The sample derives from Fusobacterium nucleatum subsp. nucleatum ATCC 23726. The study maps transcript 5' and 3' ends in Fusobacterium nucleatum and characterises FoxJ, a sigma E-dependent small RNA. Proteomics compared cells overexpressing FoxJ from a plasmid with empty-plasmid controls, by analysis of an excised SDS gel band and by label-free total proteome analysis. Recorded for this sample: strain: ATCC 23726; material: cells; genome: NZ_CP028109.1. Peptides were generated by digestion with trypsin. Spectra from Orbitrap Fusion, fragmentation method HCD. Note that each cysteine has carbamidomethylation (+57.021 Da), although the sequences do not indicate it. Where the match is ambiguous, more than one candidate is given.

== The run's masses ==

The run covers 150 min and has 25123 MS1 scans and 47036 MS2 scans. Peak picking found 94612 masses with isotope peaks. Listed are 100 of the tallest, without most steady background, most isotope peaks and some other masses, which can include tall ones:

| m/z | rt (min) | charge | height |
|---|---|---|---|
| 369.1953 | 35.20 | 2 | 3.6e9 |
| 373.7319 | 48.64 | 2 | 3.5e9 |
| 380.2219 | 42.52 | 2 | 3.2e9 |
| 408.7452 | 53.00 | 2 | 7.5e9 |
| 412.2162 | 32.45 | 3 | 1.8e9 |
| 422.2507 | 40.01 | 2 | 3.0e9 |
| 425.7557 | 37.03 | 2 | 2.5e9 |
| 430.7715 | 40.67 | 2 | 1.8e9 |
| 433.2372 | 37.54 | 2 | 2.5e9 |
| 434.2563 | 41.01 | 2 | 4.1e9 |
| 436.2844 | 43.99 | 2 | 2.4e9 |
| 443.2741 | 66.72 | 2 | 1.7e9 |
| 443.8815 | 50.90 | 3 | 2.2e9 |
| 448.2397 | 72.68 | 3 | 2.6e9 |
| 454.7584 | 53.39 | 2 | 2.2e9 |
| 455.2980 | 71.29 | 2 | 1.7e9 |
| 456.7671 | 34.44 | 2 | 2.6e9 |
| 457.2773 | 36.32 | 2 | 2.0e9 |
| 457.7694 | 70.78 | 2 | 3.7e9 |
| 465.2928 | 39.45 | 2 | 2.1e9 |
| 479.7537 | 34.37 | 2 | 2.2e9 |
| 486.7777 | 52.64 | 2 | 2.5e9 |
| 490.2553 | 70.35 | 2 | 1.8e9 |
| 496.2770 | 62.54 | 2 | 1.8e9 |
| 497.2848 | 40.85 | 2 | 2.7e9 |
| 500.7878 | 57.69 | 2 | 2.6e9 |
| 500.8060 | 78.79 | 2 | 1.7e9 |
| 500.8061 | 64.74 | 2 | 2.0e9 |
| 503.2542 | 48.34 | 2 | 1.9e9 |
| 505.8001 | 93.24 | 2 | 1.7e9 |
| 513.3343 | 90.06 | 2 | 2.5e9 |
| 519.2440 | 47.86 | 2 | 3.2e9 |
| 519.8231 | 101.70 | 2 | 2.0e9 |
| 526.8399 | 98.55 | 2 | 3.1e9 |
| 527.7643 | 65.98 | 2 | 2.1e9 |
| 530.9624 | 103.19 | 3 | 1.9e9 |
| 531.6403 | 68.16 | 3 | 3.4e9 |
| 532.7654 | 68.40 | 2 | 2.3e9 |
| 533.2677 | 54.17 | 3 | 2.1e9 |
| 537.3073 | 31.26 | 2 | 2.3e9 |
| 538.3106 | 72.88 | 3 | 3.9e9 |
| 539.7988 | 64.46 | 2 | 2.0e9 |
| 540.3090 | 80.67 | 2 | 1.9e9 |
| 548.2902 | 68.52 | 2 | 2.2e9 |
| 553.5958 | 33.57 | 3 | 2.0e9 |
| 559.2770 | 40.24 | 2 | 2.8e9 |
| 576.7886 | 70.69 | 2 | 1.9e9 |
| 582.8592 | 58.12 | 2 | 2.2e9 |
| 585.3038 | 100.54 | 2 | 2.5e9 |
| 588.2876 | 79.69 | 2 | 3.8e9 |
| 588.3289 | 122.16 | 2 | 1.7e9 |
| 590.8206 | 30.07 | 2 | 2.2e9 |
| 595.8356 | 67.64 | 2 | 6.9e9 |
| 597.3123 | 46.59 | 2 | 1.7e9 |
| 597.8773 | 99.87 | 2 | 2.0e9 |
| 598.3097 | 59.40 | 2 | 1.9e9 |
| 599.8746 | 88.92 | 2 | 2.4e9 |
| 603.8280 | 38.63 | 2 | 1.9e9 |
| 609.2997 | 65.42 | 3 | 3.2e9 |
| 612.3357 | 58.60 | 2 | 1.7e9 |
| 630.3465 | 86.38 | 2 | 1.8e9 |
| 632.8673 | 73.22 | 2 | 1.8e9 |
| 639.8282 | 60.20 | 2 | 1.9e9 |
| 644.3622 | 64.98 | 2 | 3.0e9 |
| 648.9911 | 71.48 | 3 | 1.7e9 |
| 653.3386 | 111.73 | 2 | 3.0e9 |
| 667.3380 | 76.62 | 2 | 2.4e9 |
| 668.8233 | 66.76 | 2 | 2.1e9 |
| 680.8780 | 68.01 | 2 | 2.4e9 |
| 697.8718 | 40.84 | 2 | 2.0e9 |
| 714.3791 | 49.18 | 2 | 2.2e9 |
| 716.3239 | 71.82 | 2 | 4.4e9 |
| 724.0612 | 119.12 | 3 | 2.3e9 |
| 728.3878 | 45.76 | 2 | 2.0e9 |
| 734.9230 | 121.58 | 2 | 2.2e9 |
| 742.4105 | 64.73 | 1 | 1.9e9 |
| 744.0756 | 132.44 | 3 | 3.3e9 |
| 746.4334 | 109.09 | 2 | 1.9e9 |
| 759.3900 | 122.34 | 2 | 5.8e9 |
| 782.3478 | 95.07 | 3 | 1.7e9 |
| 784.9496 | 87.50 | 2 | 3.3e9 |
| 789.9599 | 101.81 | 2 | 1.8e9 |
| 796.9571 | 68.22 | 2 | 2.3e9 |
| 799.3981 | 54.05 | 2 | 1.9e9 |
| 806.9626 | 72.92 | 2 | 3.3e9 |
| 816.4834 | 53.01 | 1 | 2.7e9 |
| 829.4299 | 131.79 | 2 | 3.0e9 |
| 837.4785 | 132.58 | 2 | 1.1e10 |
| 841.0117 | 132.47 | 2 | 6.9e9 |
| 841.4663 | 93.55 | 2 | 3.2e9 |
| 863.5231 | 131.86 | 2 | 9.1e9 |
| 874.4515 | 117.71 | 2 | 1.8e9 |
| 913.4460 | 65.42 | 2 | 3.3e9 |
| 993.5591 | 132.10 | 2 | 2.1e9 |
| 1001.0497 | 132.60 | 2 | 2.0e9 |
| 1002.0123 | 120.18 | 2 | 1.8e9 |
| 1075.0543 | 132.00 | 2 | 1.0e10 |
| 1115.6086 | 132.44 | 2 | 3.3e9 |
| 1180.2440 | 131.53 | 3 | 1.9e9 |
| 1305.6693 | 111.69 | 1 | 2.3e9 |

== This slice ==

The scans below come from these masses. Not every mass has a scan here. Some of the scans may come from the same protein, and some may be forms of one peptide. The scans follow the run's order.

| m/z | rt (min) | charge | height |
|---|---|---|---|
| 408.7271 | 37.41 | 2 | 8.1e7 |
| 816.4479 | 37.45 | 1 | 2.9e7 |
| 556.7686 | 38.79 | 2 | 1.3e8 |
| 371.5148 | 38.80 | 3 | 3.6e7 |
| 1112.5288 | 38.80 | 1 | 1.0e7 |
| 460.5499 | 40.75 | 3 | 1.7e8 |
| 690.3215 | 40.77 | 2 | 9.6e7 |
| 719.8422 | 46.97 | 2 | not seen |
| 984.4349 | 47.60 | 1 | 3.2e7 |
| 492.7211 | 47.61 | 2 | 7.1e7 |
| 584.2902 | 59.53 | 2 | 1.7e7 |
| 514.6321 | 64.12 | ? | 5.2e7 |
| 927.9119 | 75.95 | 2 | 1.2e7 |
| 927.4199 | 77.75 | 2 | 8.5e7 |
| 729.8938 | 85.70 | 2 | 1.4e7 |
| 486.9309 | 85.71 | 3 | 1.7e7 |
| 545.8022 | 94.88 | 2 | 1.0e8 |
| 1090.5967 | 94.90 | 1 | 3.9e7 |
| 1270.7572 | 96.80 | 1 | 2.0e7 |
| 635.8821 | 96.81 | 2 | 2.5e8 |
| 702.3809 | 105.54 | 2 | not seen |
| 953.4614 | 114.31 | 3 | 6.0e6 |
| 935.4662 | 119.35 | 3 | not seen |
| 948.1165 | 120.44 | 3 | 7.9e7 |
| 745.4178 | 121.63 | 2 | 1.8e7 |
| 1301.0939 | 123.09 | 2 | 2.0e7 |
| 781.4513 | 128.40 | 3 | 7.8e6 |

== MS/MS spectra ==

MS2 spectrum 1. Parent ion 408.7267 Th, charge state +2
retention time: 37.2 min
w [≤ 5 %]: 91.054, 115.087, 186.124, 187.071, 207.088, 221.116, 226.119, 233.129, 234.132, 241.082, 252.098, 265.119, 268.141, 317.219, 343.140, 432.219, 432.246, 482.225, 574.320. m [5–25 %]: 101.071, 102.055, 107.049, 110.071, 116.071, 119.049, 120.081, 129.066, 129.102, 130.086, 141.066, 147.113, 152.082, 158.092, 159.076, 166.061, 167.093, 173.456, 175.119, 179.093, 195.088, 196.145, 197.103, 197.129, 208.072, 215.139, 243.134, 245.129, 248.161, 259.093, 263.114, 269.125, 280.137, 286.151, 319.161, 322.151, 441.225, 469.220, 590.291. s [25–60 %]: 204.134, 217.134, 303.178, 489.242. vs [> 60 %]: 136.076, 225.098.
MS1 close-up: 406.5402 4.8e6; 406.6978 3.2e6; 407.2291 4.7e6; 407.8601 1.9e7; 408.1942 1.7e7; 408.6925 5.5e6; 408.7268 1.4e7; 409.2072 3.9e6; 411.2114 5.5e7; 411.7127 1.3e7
Call: IEAALDGK [strong]
Protein: Peptidyl-prolyl cis-trans isomerase (slyD, D5RCP9)
Interpreted peaks:
m/z 102.055: imm(E)
m/z 129.102: y1-H2O
m/z 130.086: y1-NH3
m/z 147.113: y1
m/z 186.124: y2-H2O
m/z 204.134: y2
m/z 215.139: a2
m/z 243.134: b2
m/z 319.161: y3
m/z 432.246: y4
m/z 574.320: y6
Probable co-eluting peptide: SHPFYTGEQR/3 at m/z 407.86, with y1 175.119, b2 225.098, y2 303.178, b3 322.151, y3 432.219, b4 469.220, y4 489.242, y5 590.291

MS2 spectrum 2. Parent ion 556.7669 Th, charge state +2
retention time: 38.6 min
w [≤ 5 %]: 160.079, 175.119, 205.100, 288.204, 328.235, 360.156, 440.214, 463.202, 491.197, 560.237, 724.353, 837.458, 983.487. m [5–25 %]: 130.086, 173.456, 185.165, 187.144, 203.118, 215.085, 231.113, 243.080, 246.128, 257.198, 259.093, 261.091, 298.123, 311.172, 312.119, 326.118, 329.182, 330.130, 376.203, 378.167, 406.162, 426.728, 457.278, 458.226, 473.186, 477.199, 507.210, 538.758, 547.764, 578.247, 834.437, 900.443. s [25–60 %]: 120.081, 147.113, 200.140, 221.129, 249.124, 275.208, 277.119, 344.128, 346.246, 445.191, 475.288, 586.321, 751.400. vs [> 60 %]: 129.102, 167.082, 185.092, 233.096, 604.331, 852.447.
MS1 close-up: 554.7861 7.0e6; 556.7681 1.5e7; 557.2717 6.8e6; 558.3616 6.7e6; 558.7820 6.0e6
Call: EMTFEEAKK [very strong]
Protein: Lysine--tRNA ligase (lysS, Q8RG52)
Interpreted peaks:
m/z 120.081: imm(F)
m/z 129.102: y1-H2O
m/z 130.086: y1-NH3
m/z 147.113: y1
m/z 200.140: internal-AK
m/z 221.129: internal-TF-CO
m/z 231.113: internal-TF-H2O
m/z 233.096: a2
m/z 243.080: b2-H2O
m/z 249.124: internal-TF
m/z 257.198: y2-H2O
m/z 259.093: internal-EE
m/z 261.091: b2
m/z 275.208: y2
m/z 277.119: internal-FE
m/z 311.172: internal-EAK-H2O
m/z 312.119: internal-EEA-H2O
m/z 328.235: y3-H2O
m/z 329.182: internal-EAK
m/z 330.130: internal-EEA
m/z 344.128: b3-H2O
m/z 346.246: y3
m/z 360.156: internal-TFE-H2O
m/z 376.203: y6^2+
m/z 378.167: internal-TFE
m/z 406.162: internal-FEE
m/z 426.728: y7^2+
m/z 457.278: y4-H2O
m/z 458.226: internal-EEAK
m/z 475.288: y4
m/z 477.199: internal-FEEA
m/z 491.197: b4-H2O
m/z 507.210: internal-TFEE
m/z 547.764: precursor-H2O^2+
m/z 586.321: y5-H2O
m/z 604.331: y5
m/z 751.400: y6
m/z 834.437: y7-H2O
m/z 852.447: y7
m/z 983.487: y8

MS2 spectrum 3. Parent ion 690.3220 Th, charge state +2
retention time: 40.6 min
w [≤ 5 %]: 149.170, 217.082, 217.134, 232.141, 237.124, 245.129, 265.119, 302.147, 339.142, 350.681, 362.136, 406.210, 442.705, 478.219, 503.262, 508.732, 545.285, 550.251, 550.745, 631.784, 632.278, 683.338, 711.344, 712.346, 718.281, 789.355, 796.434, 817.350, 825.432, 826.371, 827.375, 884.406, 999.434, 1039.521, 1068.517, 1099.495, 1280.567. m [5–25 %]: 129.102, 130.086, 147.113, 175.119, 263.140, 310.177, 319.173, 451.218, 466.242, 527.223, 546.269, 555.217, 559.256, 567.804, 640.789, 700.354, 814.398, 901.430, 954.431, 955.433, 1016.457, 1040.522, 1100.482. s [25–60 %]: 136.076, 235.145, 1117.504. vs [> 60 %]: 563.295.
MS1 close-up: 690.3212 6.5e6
Call: VYTDSNHPFSGR [very strong]
Protein: Peptidyl-prolyl cis-trans isomerase (slyD, D5RCP9)
Interpreted peaks:
m/z 136.076: imm(Y)
m/z 175.119: y1
m/z 217.082: internal-TD
m/z 232.141: y2
m/z 235.145: a2
m/z 237.124: internal-YT-CO
m/z 245.129: b2-H2O
m/z 263.140: b2
m/z 265.119: internal-YT
m/z 302.147: y3-NH3
m/z 319.173: y3
m/z 339.142: internal-SNH
m/z 350.681: y6^2+
m/z 442.705: y8-NH3^2+
m/z 451.218: y8^2+
m/z 466.242: y4
m/z 508.732: y9^2+
m/z 545.285: y5-H2O
m/z 546.269: y5-NH3
m/z 550.251: y10-H2O^2+
m/z 550.745: y10-NH3^2+
m/z 559.256: y10^2+
m/z 563.295: y5
m/z 631.784: y11-H2O^2+
m/z 632.278: y11-NH3^2+
m/z 640.789: y11^2+
m/z 700.354: y6
m/z 789.355: a7
m/z 814.398: y7
m/z 817.350: b7
m/z 884.406: y8-NH3
m/z 901.430: y8
m/z 999.434: y9-NH3
m/z 1016.457: y9
m/z 1099.495: y10-H2O
m/z 1100.482: y10-NH3
m/z 1117.504: y10
m/z 1280.567: y11

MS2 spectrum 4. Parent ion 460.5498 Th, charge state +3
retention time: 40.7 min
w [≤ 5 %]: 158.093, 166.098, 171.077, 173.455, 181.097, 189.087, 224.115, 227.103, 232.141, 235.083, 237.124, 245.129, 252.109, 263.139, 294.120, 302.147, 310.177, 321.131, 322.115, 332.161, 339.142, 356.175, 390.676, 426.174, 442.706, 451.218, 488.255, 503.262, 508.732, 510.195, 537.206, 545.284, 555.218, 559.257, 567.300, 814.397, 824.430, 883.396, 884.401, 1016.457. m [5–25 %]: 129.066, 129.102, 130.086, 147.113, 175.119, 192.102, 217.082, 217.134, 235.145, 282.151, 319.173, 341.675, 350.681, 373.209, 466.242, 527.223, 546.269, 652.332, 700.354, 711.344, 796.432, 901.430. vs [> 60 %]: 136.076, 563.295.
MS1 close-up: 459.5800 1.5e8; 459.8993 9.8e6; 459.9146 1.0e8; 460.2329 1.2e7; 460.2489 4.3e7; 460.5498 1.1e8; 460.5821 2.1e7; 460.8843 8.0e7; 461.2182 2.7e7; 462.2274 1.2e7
The same neutral mass as scan 3, at another charge and at about the same time. The peaks in common include scan 3's y6, y6^2+, y7, y8, y8^2+, y9, y9^2+ and y10^2+.
Call: VYTDSNHPFSGR [very strong]
Protein: Peptidyl-prolyl cis-trans isomerase (slyD, D5RCP9)
Interpreted peaks:
m/z 136.076: imm(Y)
m/z 158.093: y1-NH3
m/z 175.119: y1
m/z 189.087: internal-TD-CO
m/z 217.082: internal-TD
m/z 224.115: internal-NH-CO
m/z 232.141: y2
m/z 235.145: a2
m/z 245.129: b2-H2O
m/z 252.109: internal-NH
m/z 263.139: b2
m/z 282.151: y5^2+
m/z 302.147: y3-NH3
m/z 319.173: y3
m/z 321.131: internal-SNH-H2O
m/z 332.161: internal-PFS
m/z 339.142: internal-SNH
m/z 341.675: y6-H2O^2+
m/z 350.681: y6^2+
m/z 442.706: y8-NH3^2+
m/z 451.218: y8^2+
m/z 466.242: y4
m/z 508.732: y9^2+
m/z 545.284: y5-H2O
m/z 546.269: y5-NH3
m/z 559.257: y10^2+
m/z 563.295: y5
m/z 700.354: y6
m/z 814.397: y7
m/z 884.401: y8-NH3
m/z 901.430: y8
m/z 1016.457: y9

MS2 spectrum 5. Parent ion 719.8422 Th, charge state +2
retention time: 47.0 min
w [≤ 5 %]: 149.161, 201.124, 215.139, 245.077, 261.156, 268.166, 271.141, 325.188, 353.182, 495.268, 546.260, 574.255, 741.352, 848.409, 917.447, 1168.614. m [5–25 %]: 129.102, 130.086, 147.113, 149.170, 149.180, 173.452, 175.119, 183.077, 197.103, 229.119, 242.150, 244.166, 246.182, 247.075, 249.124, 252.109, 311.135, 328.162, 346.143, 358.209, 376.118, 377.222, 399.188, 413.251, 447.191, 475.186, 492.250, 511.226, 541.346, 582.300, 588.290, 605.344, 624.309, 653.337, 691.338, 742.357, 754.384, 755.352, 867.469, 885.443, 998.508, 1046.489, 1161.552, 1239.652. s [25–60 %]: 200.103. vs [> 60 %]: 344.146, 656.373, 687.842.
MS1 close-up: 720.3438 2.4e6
Call: GRFEAQVEEAM(ox)R [strong]
Protein: Lysine--tRNA ligase (lysS, Q8RG52)
Interpreted peaks:
m/z 175.119: y1
m/z 197.103: b2-NH3
m/z 687.842: precursor-CH4SO^2+
m/z 691.338: y11^2+
m/z 885.443: y8-CH4SO
m/z 917.447: b8
m/z 1046.489: b9
m/z 1161.552: y10-CH4SO
Probable co-eluting peptide: AQAGIMITASHNPK/2 at m/z 719.88, with y1 147.113, b2 200.103, y2 244.166, b3 271.141, b4 328.162, y3 358.209, y4 495.268, y5 582.300, y6 653.337, y7 754.384, y8 867.469, y9 998.508, y11 1168.614, y12 1239.652

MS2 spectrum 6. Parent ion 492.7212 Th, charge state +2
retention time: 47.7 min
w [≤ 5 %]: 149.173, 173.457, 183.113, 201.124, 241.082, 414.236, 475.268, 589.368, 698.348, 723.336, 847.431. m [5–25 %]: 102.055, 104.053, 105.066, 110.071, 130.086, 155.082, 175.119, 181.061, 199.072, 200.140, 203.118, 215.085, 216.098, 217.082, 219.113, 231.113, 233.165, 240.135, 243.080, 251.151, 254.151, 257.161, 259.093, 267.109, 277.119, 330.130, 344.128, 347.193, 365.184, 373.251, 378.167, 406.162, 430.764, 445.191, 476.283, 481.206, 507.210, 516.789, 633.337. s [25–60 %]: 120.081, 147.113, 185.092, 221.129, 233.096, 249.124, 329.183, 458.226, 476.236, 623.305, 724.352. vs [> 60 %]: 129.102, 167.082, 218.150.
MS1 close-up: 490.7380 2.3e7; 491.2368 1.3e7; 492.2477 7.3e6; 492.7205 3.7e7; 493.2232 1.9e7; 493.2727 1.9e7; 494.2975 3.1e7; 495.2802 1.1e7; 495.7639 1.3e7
Against scan 2, the neutral mass is about 128.09 Da lighter. Shared peaks include scan 2's y1. Moved by the same mass: scan 2's y3 to 218.150 (y2 here), y4 to 347.193 (y3 here), y5 to 476.236 (y4 here), y6 to 623.305 (y5 here), y7 to 724.352 (y6 here).
Call: EMTFEEAK [very strong]
Protein: Lysine--tRNA ligase (lysS, Q8RG52)
Interpreted peaks:
m/z 102.055: a1
m/z 104.053: imm(M)
m/z 120.081: imm(F)
m/z 129.102: y1-H2O
m/z 130.086: y1-NH3
m/z 147.113: y1
m/z 200.140: y2-H2O
m/z 201.124: y2-NH3
m/z 218.150: y2
m/z 233.096: a2
m/z 243.080: b2-H2O
m/z 329.183: y3-H2O
m/z 330.130: internal-EEA
m/z 344.128: b3-H2O
m/z 347.193: y3
m/z 378.167: internal-TFE
m/z 406.162: internal-FEE
m/z 458.226: y4-H2O
m/z 476.236: y4
m/z 507.210: internal-TFEE
m/z 623.305: y5
m/z 724.352: y6

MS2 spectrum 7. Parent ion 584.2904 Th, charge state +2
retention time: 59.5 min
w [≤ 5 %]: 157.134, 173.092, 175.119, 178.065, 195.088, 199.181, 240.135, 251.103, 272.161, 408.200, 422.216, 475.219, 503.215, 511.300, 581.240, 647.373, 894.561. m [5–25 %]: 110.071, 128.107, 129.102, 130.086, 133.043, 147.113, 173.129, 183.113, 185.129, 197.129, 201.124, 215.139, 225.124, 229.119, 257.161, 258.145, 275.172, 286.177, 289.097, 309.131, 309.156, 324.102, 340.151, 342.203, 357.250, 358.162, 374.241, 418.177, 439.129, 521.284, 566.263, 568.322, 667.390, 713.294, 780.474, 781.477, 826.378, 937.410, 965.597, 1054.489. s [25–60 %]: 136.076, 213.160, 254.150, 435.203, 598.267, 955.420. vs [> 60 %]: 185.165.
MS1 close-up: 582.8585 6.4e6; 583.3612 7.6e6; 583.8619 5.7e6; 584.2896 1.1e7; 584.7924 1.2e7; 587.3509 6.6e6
Call: IVELDYCQK [very strong]
Protein: Transcriptional regulator, GntR family (HMPREF0397_0649, D5RBR4)
Interpreted peaks:
m/z 129.102: y1-H2O
m/z 130.086: y1-NH3
m/z 133.043: imm(C(cam))
m/z 136.076: imm(Y)
m/z 147.113: y1
m/z 185.165: a2
m/z 213.160: b2
m/z 229.119: internal-VE
m/z 257.161: y2-H2O
m/z 258.145: y2-NH3
m/z 275.172: y2
m/z 289.097: internal-CQ
m/z 324.102: internal-YC
m/z 340.151: internal-ELD-H2O
m/z 342.203: b3
m/z 358.162: internal-ELD
m/z 418.177: y3-NH3
m/z 435.203: y3
m/z 439.129: internal-DYC
m/z 581.240: y4-NH3
m/z 598.267: y4
m/z 713.294: y5
m/z 826.378: y6
m/z 937.410: y7-H2O
m/z 955.420: y7
m/z 1054.489: y8
Probable co-eluting peptide: VTALLVGHNIK/2 at m/z 582.86, with b2 201.124, b3 272.161, y3 374.241, y4 511.300, y5 568.322, y6 667.390, y7 780.474

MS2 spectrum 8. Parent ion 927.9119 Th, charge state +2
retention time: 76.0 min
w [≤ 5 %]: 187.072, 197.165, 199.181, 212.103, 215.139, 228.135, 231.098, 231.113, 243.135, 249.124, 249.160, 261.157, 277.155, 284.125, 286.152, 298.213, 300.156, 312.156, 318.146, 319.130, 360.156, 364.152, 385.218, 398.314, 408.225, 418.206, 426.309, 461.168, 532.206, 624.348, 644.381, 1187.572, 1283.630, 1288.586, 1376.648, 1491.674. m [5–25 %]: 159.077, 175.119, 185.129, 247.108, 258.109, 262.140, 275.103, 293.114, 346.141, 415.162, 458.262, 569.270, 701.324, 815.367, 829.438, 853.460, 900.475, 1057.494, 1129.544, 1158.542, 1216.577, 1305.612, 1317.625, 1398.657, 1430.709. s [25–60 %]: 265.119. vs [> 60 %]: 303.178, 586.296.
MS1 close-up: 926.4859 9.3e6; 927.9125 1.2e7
Call: EYAN(deam)AFTELNDPADQR [very strong]
Protein: Lysine--tRNA ligase (lysS, Q8RG52)
Interpreted peaks:
m/z 159.077: internal-AN(deam)-CO
m/z 175.119: y1
m/z 187.072: internal-AN(deam)
m/z 215.139: internal-EL-CO
m/z 228.135: internal-LN
m/z 231.098: internal-TE
m/z 231.113: internal-FT-H2O
m/z 243.135: internal-EL
m/z 249.124: internal-FT
m/z 258.109: internal-AN(deam)A
m/z 265.119: a2
m/z 275.103: b2-H2O
m/z 284.125: internal-DPA
m/z 286.152: y2-NH3
m/z 293.114: b2
m/z 303.178: y2
m/z 346.141: b3-H2O
m/z 364.152: b3
m/z 418.206: y3
m/z 461.168: b4-H2O
m/z 532.206: b5-H2O
m/z 569.270: y5-NH3
m/z 586.296: y5
m/z 701.324: y6
m/z 815.367: y7
m/z 1057.494: y9
m/z 1158.542: y10
m/z 1288.586: y11-NH3
m/z 1305.612: y11
m/z 1376.648: y12
m/z 1491.674: y13

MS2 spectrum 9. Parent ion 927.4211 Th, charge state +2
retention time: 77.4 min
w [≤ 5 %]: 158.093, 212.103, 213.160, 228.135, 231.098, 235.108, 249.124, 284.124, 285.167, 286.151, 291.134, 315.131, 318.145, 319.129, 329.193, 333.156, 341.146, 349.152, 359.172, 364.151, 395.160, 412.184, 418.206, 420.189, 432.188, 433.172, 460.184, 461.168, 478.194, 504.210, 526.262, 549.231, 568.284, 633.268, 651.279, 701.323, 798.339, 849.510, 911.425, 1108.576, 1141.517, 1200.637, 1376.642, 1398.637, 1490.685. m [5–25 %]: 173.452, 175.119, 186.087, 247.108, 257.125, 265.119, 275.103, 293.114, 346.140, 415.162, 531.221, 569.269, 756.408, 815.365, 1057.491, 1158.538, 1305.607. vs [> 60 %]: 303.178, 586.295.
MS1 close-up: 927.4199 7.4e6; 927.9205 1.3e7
Against scan 8, this peptide measures about 0.98 Da lighter. Recurring here: scan 8's y3, y5, y6, y7, y9, y10, y11 and y12. Shifted by that mass: that scan's y13 to 1490.685.
Call: EYANAFTELNDPADQR [very strong]
Protein: Lysine--tRNA ligase (lysS, Q8RG52)
Interpreted peaks:
m/z 158.093: y1-NH3
m/z 175.119: y1
m/z 186.087: internal-AN
m/z 228.135: internal-LN
m/z 231.098: internal-TE
m/z 235.108: internal-YA
m/z 249.124: internal-FT
m/z 257.125: internal-ANA
m/z 265.119: a2
m/z 275.103: b2-H2O
m/z 284.124: internal-DPA
m/z 285.167: y2-H2O
m/z 286.151: y2-NH3
m/z 293.114: b2
m/z 303.178: y2
m/z 315.131: internal-ADQ
m/z 333.156: internal-NAF
m/z 346.140: b3-H2O
m/z 349.152: internal-YAN
m/z 364.151: b3
m/z 412.184: internal-PADQ
m/z 418.206: y3
m/z 420.189: internal-YANA
m/z 460.184: b4-H2O
m/z 461.168: b4-NH3
m/z 478.194: b4
m/z 531.221: b5-H2O
m/z 549.231: b5
m/z 568.284: y5-H2O
m/z 569.269: y5-NH3
m/z 586.295: y5
m/z 701.323: y6
m/z 798.339: y7-NH3
m/z 815.365: y7
m/z 911.425: y8-NH3
m/z 1057.491: y9
m/z 1141.517: y10-NH3
m/z 1158.538: y10
m/z 1305.607: y11
m/z 1376.642: y12
m/z 1490.685: y13

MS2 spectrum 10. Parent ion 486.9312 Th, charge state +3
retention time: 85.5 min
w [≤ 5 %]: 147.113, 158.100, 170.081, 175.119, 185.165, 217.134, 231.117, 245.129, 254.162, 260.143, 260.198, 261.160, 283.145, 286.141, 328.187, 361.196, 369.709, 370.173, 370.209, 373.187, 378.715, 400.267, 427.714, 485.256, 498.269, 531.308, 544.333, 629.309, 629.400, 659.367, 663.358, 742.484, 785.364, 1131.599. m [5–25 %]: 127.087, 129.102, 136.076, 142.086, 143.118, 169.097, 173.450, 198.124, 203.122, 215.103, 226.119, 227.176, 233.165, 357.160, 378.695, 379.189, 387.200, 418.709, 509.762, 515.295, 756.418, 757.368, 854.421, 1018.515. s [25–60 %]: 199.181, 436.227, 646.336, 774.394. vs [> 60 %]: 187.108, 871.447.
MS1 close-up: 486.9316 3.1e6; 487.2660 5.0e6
Call: DVILFPQMKPRD [very strong]
Protein: Lysine--tRNA ligase (lysS, Q8RG52)
Interpreted peaks:
m/z 187.108: a2
m/z 198.124: internal-PQ-CO
m/z 199.181: internal-IL-CO
m/z 215.103: b2
m/z 217.134: internal-FP-CO
m/z 226.119: internal-PQ
m/z 227.176: internal-IL
m/z 233.165: internal-LF-CO
m/z 245.129: internal-FP
m/z 254.162: internal-PR
m/z 260.143: internal-MK
m/z 261.160: internal-LF
m/z 328.187: b3
m/z 357.160: internal-PQM
m/z 370.173: y3-NH3
m/z 373.187: internal-FPQ
m/z 378.695: y6-H2O^2+
m/z 379.189: y6-NH3^2+
m/z 387.200: y3
m/z 427.714: y7-NH3^2+
m/z 436.227: y7^2+
m/z 485.256: internal-PQMK
m/z 498.269: y4-NH3
m/z 509.762: y8^2+
m/z 515.295: y4
m/z 629.309: y5-NH3
m/z 646.336: y5
m/z 757.368: y6-NH3
m/z 774.394: y6
m/z 854.421: y7-NH3
m/z 871.447: y7
m/z 1018.515: y8
m/z 1131.599: y9

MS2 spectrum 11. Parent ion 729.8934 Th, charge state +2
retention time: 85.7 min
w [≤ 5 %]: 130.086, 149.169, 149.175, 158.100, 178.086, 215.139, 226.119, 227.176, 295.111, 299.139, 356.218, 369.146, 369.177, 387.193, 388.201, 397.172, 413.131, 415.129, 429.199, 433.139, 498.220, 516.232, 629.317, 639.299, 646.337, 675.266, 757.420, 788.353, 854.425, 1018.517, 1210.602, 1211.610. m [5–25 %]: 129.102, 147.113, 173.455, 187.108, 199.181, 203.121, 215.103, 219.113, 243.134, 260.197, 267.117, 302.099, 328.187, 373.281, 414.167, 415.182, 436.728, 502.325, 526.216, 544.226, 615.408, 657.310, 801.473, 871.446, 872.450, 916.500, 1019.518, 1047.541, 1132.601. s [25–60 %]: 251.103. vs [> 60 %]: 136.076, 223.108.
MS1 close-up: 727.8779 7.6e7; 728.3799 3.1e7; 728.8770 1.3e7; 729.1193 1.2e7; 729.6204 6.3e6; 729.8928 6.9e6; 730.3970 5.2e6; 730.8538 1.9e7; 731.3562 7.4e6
The same neutral mass as scan 10, in a different charge state and at about the same time. Shared peaks include that scan's b2, b3, y5, y7 and y8.
Call: DVILFPQMKPRD [strong]
Protein: Lysine--tRNA ligase (lysS, Q8RG52)
Interpreted peaks:
m/z 187.108: a2
m/z 215.103: b2
m/z 328.187: b3
m/z 646.337: y5
m/z 854.425: y7-NH3
m/z 871.446: y7
m/z 1018.517: y8

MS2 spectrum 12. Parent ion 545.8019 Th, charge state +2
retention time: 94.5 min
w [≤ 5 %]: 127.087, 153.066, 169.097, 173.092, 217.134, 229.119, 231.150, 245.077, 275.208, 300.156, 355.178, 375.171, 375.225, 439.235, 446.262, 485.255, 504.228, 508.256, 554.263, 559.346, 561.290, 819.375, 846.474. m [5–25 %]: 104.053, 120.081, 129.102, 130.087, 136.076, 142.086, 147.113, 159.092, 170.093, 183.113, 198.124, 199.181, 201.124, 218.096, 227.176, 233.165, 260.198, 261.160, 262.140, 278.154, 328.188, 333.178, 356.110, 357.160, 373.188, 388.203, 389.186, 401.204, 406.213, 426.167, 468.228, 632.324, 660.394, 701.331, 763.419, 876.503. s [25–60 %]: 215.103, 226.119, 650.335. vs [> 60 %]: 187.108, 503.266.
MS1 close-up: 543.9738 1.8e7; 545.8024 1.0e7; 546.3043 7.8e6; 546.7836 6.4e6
Compared with scan 10, the neutral mass is about 368.18 Da lighter. Recurring here: scan 10's b2 and b3. Shifted by that mass: that scan's y4 to 147.113 (y1 here), y5 to 278.154 (y2 here), y6 to 406.213 (y3 here), y7 to 503.266 (y4 here), y8 to 650.335 (y5 here).
Call: DVILFPQMK [very strong]
Protein: Lysine--tRNA ligase (lysS, Q8RG52)
Interpreted peaks:
m/z 104.053: imm(M)
m/z 120.081: imm(F)
m/z 129.102: y1-H2O
m/z 130.087: y1-NH3
m/z 147.113: y1
m/z 187.108: a2
m/z 198.124: internal-PQ-CO
m/z 199.181: internal-IL-CO
m/z 215.103: b2
m/z 226.119: internal-PQ
m/z 227.176: internal-IL
m/z 233.165: internal-LF-CO
m/z 261.160: internal-LF
m/z 278.154: y2
m/z 328.188: b3
m/z 357.160: internal-PQM
m/z 373.188: internal-FPQ
m/z 388.203: y3-H2O
m/z 389.186: y3-NH3
m/z 406.213: y3
m/z 485.255: y4-H2O
m/z 503.266: y4
m/z 504.228: internal-FPQM
m/z 650.335: y5
m/z 763.419: y6
m/z 876.503: y7

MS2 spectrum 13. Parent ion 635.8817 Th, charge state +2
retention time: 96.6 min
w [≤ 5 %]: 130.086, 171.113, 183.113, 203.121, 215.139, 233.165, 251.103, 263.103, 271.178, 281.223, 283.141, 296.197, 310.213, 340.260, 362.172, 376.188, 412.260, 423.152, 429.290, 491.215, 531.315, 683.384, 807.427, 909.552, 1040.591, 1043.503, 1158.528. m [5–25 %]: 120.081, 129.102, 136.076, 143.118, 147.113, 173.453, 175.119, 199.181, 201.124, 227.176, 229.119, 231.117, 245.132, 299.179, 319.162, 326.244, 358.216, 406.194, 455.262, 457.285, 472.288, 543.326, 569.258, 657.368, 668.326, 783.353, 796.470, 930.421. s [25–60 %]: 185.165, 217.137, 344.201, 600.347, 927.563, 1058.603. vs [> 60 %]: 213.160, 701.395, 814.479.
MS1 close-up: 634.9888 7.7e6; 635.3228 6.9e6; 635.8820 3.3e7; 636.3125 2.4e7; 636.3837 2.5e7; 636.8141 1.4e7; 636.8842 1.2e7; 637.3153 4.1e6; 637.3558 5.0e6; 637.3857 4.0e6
Call: LVMLLTGAPSIR [very strong]
Protein: Lysine--tRNA ligase (lysS, Q8RG52)
Interpreted peaks:
m/z 175.119: y1
m/z 183.113: internal-SI-H2O
m/z 185.165: a2
m/z 199.181: internal-LL-CO
m/z 201.124: internal-SI
m/z 203.121: internal-VM-CO
m/z 213.160: b2
m/z 215.139: internal-LT
m/z 217.137: internal-ML-CO
m/z 227.176: internal-LL
m/z 231.117: internal-VM
m/z 245.132: internal-ML
m/z 271.178: y2-NH3
m/z 344.201: b3
m/z 358.216: internal-MLL
m/z 429.290: a4
m/z 455.262: y4-NH3
m/z 457.285: b4
m/z 472.288: y4
m/z 543.326: y5
m/z 600.347: y6
m/z 683.384: y7-H2O
m/z 701.395: y7
m/z 796.470: y8-H2O
m/z 814.479: y8
m/z 909.552: y9-H2O
m/z 927.563: y9
m/z 1040.591: y10-H2O
m/z 1058.603: y10
Probable co-eluting peptide: IDIFDVYSGDK/2 at m/z 636.31, with y1 147.113, b2 229.119, y3 319.162, y4 406.194, y5 569.258, y6 668.326, y7 783.353, y8 930.421, y9 1043.503, y10 1158.528

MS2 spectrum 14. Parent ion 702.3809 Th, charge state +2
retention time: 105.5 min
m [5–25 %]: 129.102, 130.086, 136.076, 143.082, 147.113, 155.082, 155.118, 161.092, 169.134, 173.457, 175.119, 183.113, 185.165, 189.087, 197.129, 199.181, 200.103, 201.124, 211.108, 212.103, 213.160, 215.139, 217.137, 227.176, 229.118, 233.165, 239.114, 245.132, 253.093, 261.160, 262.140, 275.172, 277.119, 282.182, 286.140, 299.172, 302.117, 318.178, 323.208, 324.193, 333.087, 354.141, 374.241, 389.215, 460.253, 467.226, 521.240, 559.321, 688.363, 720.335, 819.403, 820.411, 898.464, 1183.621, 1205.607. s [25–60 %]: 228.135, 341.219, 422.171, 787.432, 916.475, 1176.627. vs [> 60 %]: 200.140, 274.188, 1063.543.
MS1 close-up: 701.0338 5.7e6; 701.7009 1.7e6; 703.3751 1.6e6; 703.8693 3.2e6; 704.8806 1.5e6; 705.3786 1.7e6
Call: NLLFEVEVADVR [very strong]
Protein: Peptidyl-prolyl cis-trans isomerase (slyD, D5RCP9)
Interpreted peaks:
m/z 175.119: y1
m/z 199.181: internal-LL-CO
m/z 200.140: a2
m/z 201.124: internal-EV-CO
m/z 211.108: b2-NH3
m/z 227.176: internal-LL
m/z 228.135: b2
m/z 229.118: internal-EV
m/z 233.165: internal-LF-CO
m/z 261.160: internal-LF
m/z 274.188: y2
m/z 277.119: internal-FE
m/z 286.140: internal-VAD
m/z 323.208: b3-H2O
m/z 324.193: b3-NH3
m/z 341.219: b3
m/z 389.215: y3
m/z 460.253: y4
m/z 559.321: y5
m/z 688.363: y6
m/z 787.432: y7
m/z 898.464: y8-H2O
m/z 916.475: y8
m/z 1063.543: y9
m/z 1176.627: y10

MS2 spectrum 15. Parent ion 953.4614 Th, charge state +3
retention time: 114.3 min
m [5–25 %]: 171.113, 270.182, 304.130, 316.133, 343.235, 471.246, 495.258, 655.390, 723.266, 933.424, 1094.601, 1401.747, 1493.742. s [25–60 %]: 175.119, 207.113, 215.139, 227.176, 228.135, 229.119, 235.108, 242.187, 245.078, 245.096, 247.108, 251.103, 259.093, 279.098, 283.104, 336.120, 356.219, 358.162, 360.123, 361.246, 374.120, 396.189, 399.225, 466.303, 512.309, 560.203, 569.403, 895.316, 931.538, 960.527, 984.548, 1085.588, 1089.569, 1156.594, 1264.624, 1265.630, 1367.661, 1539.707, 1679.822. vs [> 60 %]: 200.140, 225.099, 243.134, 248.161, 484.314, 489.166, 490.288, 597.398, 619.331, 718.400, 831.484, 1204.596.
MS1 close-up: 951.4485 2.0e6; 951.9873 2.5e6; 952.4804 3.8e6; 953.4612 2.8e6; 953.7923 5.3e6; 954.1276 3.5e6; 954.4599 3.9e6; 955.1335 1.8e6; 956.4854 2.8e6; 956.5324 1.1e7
Call: LKIEIPM(ox)DEAYGDYDEELVEELTK [very strong]
Protein: Peptidyl-prolyl cis-trans isomerase (slyD, D5RCP9)
Interpreted peaks:
m/z 242.187: b2
m/z 248.161: y2
m/z 336.120: internal-YGD
m/z 343.235: y3-H2O
m/z 356.219: internal-IEI
m/z 358.162: internal-VEE
m/z 360.123: internal-PM(ox)D
m/z 361.246: y3
m/z 374.120: internal-DEE
m/z 466.303: b4-H2O
m/z 471.246: internal-EELV
m/z 484.314: b4
m/z 489.166: internal-PM(ox)DE
m/z 490.288: y4
m/z 560.203: internal-PM(ox)DEA
m/z 569.403: a5
m/z 597.398: b5
m/z 619.331: y5
m/z 718.400: y6
m/z 723.266: internal-PM(ox)DEAY
m/z 831.484: y7
m/z 960.527: y8
m/z 1089.569: y9
m/z 1156.594: b10
m/z 1204.596: y10
m/z 1367.661: y11
m/z 1539.707: y13

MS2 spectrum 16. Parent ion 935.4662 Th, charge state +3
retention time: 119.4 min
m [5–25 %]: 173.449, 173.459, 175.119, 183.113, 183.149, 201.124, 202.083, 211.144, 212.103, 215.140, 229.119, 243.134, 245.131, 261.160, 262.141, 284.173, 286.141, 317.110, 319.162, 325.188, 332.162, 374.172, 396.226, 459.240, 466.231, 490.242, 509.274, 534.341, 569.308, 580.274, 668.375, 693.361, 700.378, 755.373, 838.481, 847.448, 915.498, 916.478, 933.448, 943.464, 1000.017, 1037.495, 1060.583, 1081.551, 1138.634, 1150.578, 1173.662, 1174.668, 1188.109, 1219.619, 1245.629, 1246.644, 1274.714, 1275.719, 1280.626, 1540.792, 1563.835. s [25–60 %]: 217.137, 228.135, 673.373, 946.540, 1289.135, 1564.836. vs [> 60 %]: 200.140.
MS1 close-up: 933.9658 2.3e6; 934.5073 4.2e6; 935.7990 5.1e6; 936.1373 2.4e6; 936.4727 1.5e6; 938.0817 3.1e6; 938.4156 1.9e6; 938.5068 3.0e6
Call: NISDNVYEAIREHLLSQELNFGDK [very strong]
Protein: Transcriptional regulator, GntR family (HMPREF0397_0649, D5RBR4)
Interpreted peaks:
m/z 200.140: a2
m/z 228.135: b2
m/z 262.141: y2
m/z 317.110: internal-SDN
m/z 319.162: y3
m/z 466.231: y4
m/z 580.274: y5
m/z 693.361: y6
m/z 1000.017: y17^2+
m/z 1037.495: y9
m/z 1081.551: y18^2+
m/z 1150.578: y10
m/z 1188.109: y20^2+
m/z 1245.629: y21^2+
m/z 1246.644: y11-NH3
m/z 1280.626: y22-NH3^2+
m/z 1289.135: y22^2+

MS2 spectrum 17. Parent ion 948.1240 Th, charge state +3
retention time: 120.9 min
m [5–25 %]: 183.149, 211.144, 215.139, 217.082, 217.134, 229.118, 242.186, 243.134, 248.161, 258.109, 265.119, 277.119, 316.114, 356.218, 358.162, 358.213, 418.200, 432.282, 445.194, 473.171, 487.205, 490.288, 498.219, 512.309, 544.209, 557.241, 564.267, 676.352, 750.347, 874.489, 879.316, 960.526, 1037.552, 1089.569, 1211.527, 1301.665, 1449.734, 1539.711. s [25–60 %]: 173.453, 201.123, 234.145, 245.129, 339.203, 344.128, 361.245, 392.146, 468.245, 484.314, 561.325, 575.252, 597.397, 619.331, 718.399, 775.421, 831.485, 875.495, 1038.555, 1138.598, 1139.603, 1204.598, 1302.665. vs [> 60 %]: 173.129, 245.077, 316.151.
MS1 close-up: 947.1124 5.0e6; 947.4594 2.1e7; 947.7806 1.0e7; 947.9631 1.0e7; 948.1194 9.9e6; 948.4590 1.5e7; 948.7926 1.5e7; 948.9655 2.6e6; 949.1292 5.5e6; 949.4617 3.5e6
Against scan 15, the neutral mass is about 16.01 Da lighter. The peaks in common include that scan's y4, y5, y6, y7, y8, y9, y10 and y13.
Call: LKIEIPMDEAYGDYDEELVEELTK [very strong]
Protein: Peptidyl-prolyl cis-trans isomerase (slyD, D5RCP9)
Interpreted peaks:
m/z 234.145: b4-NH3^2+
m/z 242.186: b2
m/z 248.161: y2
m/z 316.114: internal-DEA
m/z 344.128: internal-PMD
m/z 356.218: internal-IEI
m/z 358.162: internal-VEE
m/z 361.245: y3
m/z 473.171: internal-PMDE
m/z 484.314: b4
m/z 487.205: internal-DEEL
m/z 490.288: y4
m/z 544.209: internal-PMDEA
m/z 597.397: b5
m/z 619.331: y5
m/z 718.399: y6
m/z 831.485: y7
m/z 960.526: y8
m/z 1089.569: y9
m/z 1204.598: y10
m/z 1539.711: y13
Probable co-eluting peptide: SLDEFYTYVVDEATIK/2 at m/z 946.96, with b2 201.123, b3 316.151, y4 432.282, b4 445.194, y5 561.325, y6 676.352, y7 775.421, y8 874.489, y9 1037.552, y10 1138.598, y11 1301.665

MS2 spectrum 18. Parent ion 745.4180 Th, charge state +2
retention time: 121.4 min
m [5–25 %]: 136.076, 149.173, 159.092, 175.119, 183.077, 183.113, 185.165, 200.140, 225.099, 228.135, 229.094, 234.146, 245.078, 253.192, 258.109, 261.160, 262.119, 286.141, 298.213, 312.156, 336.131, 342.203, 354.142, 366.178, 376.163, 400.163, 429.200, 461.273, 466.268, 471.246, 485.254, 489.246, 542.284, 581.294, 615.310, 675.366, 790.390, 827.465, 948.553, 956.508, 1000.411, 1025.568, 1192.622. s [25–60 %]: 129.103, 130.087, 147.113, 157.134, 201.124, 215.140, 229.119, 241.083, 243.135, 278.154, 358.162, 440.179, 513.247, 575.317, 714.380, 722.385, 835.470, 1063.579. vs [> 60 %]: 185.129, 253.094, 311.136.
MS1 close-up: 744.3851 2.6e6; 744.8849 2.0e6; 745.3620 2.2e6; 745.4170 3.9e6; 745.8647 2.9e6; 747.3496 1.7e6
Call: IALEDIIFNNLSK [very strong]
Protein: Transcriptional regulator, GntR family (HMPREF0397_0649, D5RBR4)
Interpreted peaks:
m/z 129.103: y1-H2O
m/z 130.087: y1-NH3
m/z 147.113: y1
m/z 157.134: a2
m/z 185.129: b2
m/z 234.146: y2
m/z 298.213: b3
m/z 342.203: internal-DII
m/z 358.162: internal-LED
m/z 376.163: internal-FNN
m/z 429.200: internal-ALED
m/z 461.273: y4
m/z 466.268: y8-NH3^2+
m/z 471.246: internal-LEDI
m/z 489.246: internal-IFNN
m/z 542.284: b5
m/z 575.317: y5
m/z 722.385: y6
m/z 835.470: y7
m/z 948.553: y8
m/z 1063.579: y9
m/z 1192.622: y10

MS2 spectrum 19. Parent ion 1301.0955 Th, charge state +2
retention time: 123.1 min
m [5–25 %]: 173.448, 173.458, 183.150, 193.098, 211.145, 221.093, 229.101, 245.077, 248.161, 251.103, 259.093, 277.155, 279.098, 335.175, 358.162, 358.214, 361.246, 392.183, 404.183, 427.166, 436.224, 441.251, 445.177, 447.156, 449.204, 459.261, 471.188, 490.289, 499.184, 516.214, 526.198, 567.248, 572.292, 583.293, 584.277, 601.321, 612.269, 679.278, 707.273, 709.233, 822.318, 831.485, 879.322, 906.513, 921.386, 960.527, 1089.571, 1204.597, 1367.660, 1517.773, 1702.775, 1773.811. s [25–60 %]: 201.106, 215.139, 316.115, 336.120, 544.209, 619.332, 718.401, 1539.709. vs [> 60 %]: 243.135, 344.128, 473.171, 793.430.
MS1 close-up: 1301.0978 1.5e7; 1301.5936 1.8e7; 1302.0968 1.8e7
Against scan 17, this peptide measures about 241.17 Da lighter. The peaks in common include that scan's y4, y5, y6, y7, y8, y9, y10 and y13. Shifted by that mass: scan 17's b4 to 243.135 (b2 here).
Call: IEIPMDEAYGDYDEELVEELTK [very strong]
Protein: Peptidyl-prolyl cis-trans isomerase (slyD, D5RCP9)
Interpreted peaks:
m/z 215.139: a2
m/z 243.135: b2
m/z 248.161: y2
m/z 316.115: internal-DEA
m/z 336.120: internal-YGD
m/z 344.128: internal-PMD
m/z 358.162: internal-VEE
m/z 361.246: y3
m/z 447.156: internal-MDEA
m/z 473.171: internal-PMDE
m/z 490.289: y4
m/z 499.184: internal-YGDY
m/z 544.209: internal-PMDEA
m/z 601.321: y5-H2O
m/z 619.332: y5
m/z 707.273: internal-PMDEAY
m/z 718.401: y6
m/z 831.485: y7
m/z 960.527: y8
m/z 1089.571: y9
m/z 1204.597: y10
m/z 1367.660: y11
m/z 1539.709: y13
m/z 1702.775: y14
m/z 1773.811: y15

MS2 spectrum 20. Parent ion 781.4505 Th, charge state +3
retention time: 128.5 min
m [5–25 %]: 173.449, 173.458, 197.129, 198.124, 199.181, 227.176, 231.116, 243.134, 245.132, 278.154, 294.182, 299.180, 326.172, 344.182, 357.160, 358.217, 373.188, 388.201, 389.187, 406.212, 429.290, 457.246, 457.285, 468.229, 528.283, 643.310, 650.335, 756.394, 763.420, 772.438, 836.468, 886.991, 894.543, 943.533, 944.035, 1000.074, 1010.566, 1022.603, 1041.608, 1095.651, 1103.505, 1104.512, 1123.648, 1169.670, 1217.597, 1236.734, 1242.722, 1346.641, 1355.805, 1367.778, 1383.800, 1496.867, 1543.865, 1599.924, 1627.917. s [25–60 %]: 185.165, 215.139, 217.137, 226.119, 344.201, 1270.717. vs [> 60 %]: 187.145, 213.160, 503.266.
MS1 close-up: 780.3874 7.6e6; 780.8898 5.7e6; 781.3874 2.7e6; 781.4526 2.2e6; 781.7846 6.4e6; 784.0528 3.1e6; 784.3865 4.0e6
Relative to scan 13, the neutral mass is about 1071.58 Da heavier. Recurring here: scan 13's b2, b3 and b4. Moved by the same mass: scan 13's y4 to 1543.865 (y13 here).
Call: LVMLLTGAPSIRDVILFPQMK [very strong]
Protein: Lysine--tRNA ligase (lysS, Q8RG52)
Interpreted peaks:
m/z 185.165: a2
m/z 213.160: b2
m/z 226.119: internal-GAP
m/z 278.154: y2
m/z 344.201: b3
m/z 357.160: internal-PQM
m/z 358.217: internal-MLL
m/z 373.188: internal-FPQ
m/z 388.201: y3-H2O
m/z 389.187: y3-NH3
m/z 406.212: y3
m/z 429.290: a4
m/z 457.285: b4
m/z 503.266: y4
m/z 650.335: y5
m/z 763.420: y6
m/z 772.438: y13^2+
m/z 836.468: y15^2+
m/z 886.991: y16^2+
m/z 943.533: y17^2+
m/z 944.035: y17^2+ isotope
m/z 1000.074: y18^2+
m/z 1367.778: b13
m/z 1543.865: y13

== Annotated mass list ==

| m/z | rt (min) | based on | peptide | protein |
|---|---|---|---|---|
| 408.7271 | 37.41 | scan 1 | IEAALDGK | slyD |
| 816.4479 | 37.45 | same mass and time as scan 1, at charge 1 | IEAALDGK | slyD |
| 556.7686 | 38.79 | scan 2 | EMTFEEAKK | lysS |
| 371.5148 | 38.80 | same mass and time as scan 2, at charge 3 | EMTFEEAKK | lysS |
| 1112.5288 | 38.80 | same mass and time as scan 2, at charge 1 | EMTFEEAKK | lysS |
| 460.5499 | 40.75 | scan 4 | VYTDSNHPFSGR | slyD |
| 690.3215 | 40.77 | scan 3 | VYTDSNHPFSGR | slyD |
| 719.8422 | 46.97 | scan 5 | GRFEAQVEEAM(ox)R | lysS |
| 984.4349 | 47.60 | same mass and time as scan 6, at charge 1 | EMTFEEAK | lysS |
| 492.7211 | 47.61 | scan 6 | EMTFEEAK | lysS |
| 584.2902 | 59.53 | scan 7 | IVELDYCQK | Transcriptional regulator, GntR family (D5RBR4) |
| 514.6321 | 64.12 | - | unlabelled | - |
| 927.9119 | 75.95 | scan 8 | EYAN(deam)AFTELNDPADQR | lysS |
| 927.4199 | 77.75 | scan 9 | EYANAFTELNDPADQR | lysS |
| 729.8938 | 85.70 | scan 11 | DVILFPQMKPRD | lysS |
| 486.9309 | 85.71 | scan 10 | DVILFPQMKPRD | lysS |
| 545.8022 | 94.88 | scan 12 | DVILFPQMK | lysS |
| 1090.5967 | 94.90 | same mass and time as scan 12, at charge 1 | DVILFPQMK | lysS |
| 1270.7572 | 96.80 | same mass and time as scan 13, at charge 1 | LVMLLTGAPSIR | lysS |
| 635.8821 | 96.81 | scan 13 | LVMLLTGAPSIR | lysS |
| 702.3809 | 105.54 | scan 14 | NLLFEVEVADVR | slyD |
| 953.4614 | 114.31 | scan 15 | LKIEIPM(ox)DEAYGDYDEELVEELTK | slyD |
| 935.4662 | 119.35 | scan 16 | NISDNVYEAIREHLLSQELNFGDK | Transcriptional regulator, GntR family (D5RBR4) |
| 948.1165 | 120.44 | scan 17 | LKIEIPMDEAYGDYDEELVEELTK | slyD |
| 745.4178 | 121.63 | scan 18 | IALEDIIFNNLSK | Transcriptional regulator, GntR family (D5RBR4) |
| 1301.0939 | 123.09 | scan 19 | IEIPMDEAYGDYDEELVEELTK | slyD |
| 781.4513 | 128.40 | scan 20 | LVMLLTGAPSIRDVILFPQMK | lysS |

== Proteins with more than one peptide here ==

- Scans 1, 3, 4, 14, 15, 17 and 19: 5 peptides of Peptidyl-prolyl cis-trans isomerase (slyD, D5RCP9). These scans cover residues 46-53, 59-82 and 119-142 of its 164 residues.
- Scans 2, 5, 6, 8, 9, 10, 11, 12, 13 and 20: 8 peptides of Lysine--tRNA ligase (lysS, Q8RG52). These scans cover residues 331-339, 409-436 and 470-493 of its 493 residues.
- Scans 7, 16 and 18: 3 peptides of Transcriptional regulator, GntR family (HMPREF0397_0649, D5RBR4). These scans cover residues 7-39 and 86-98 of its 218 residues.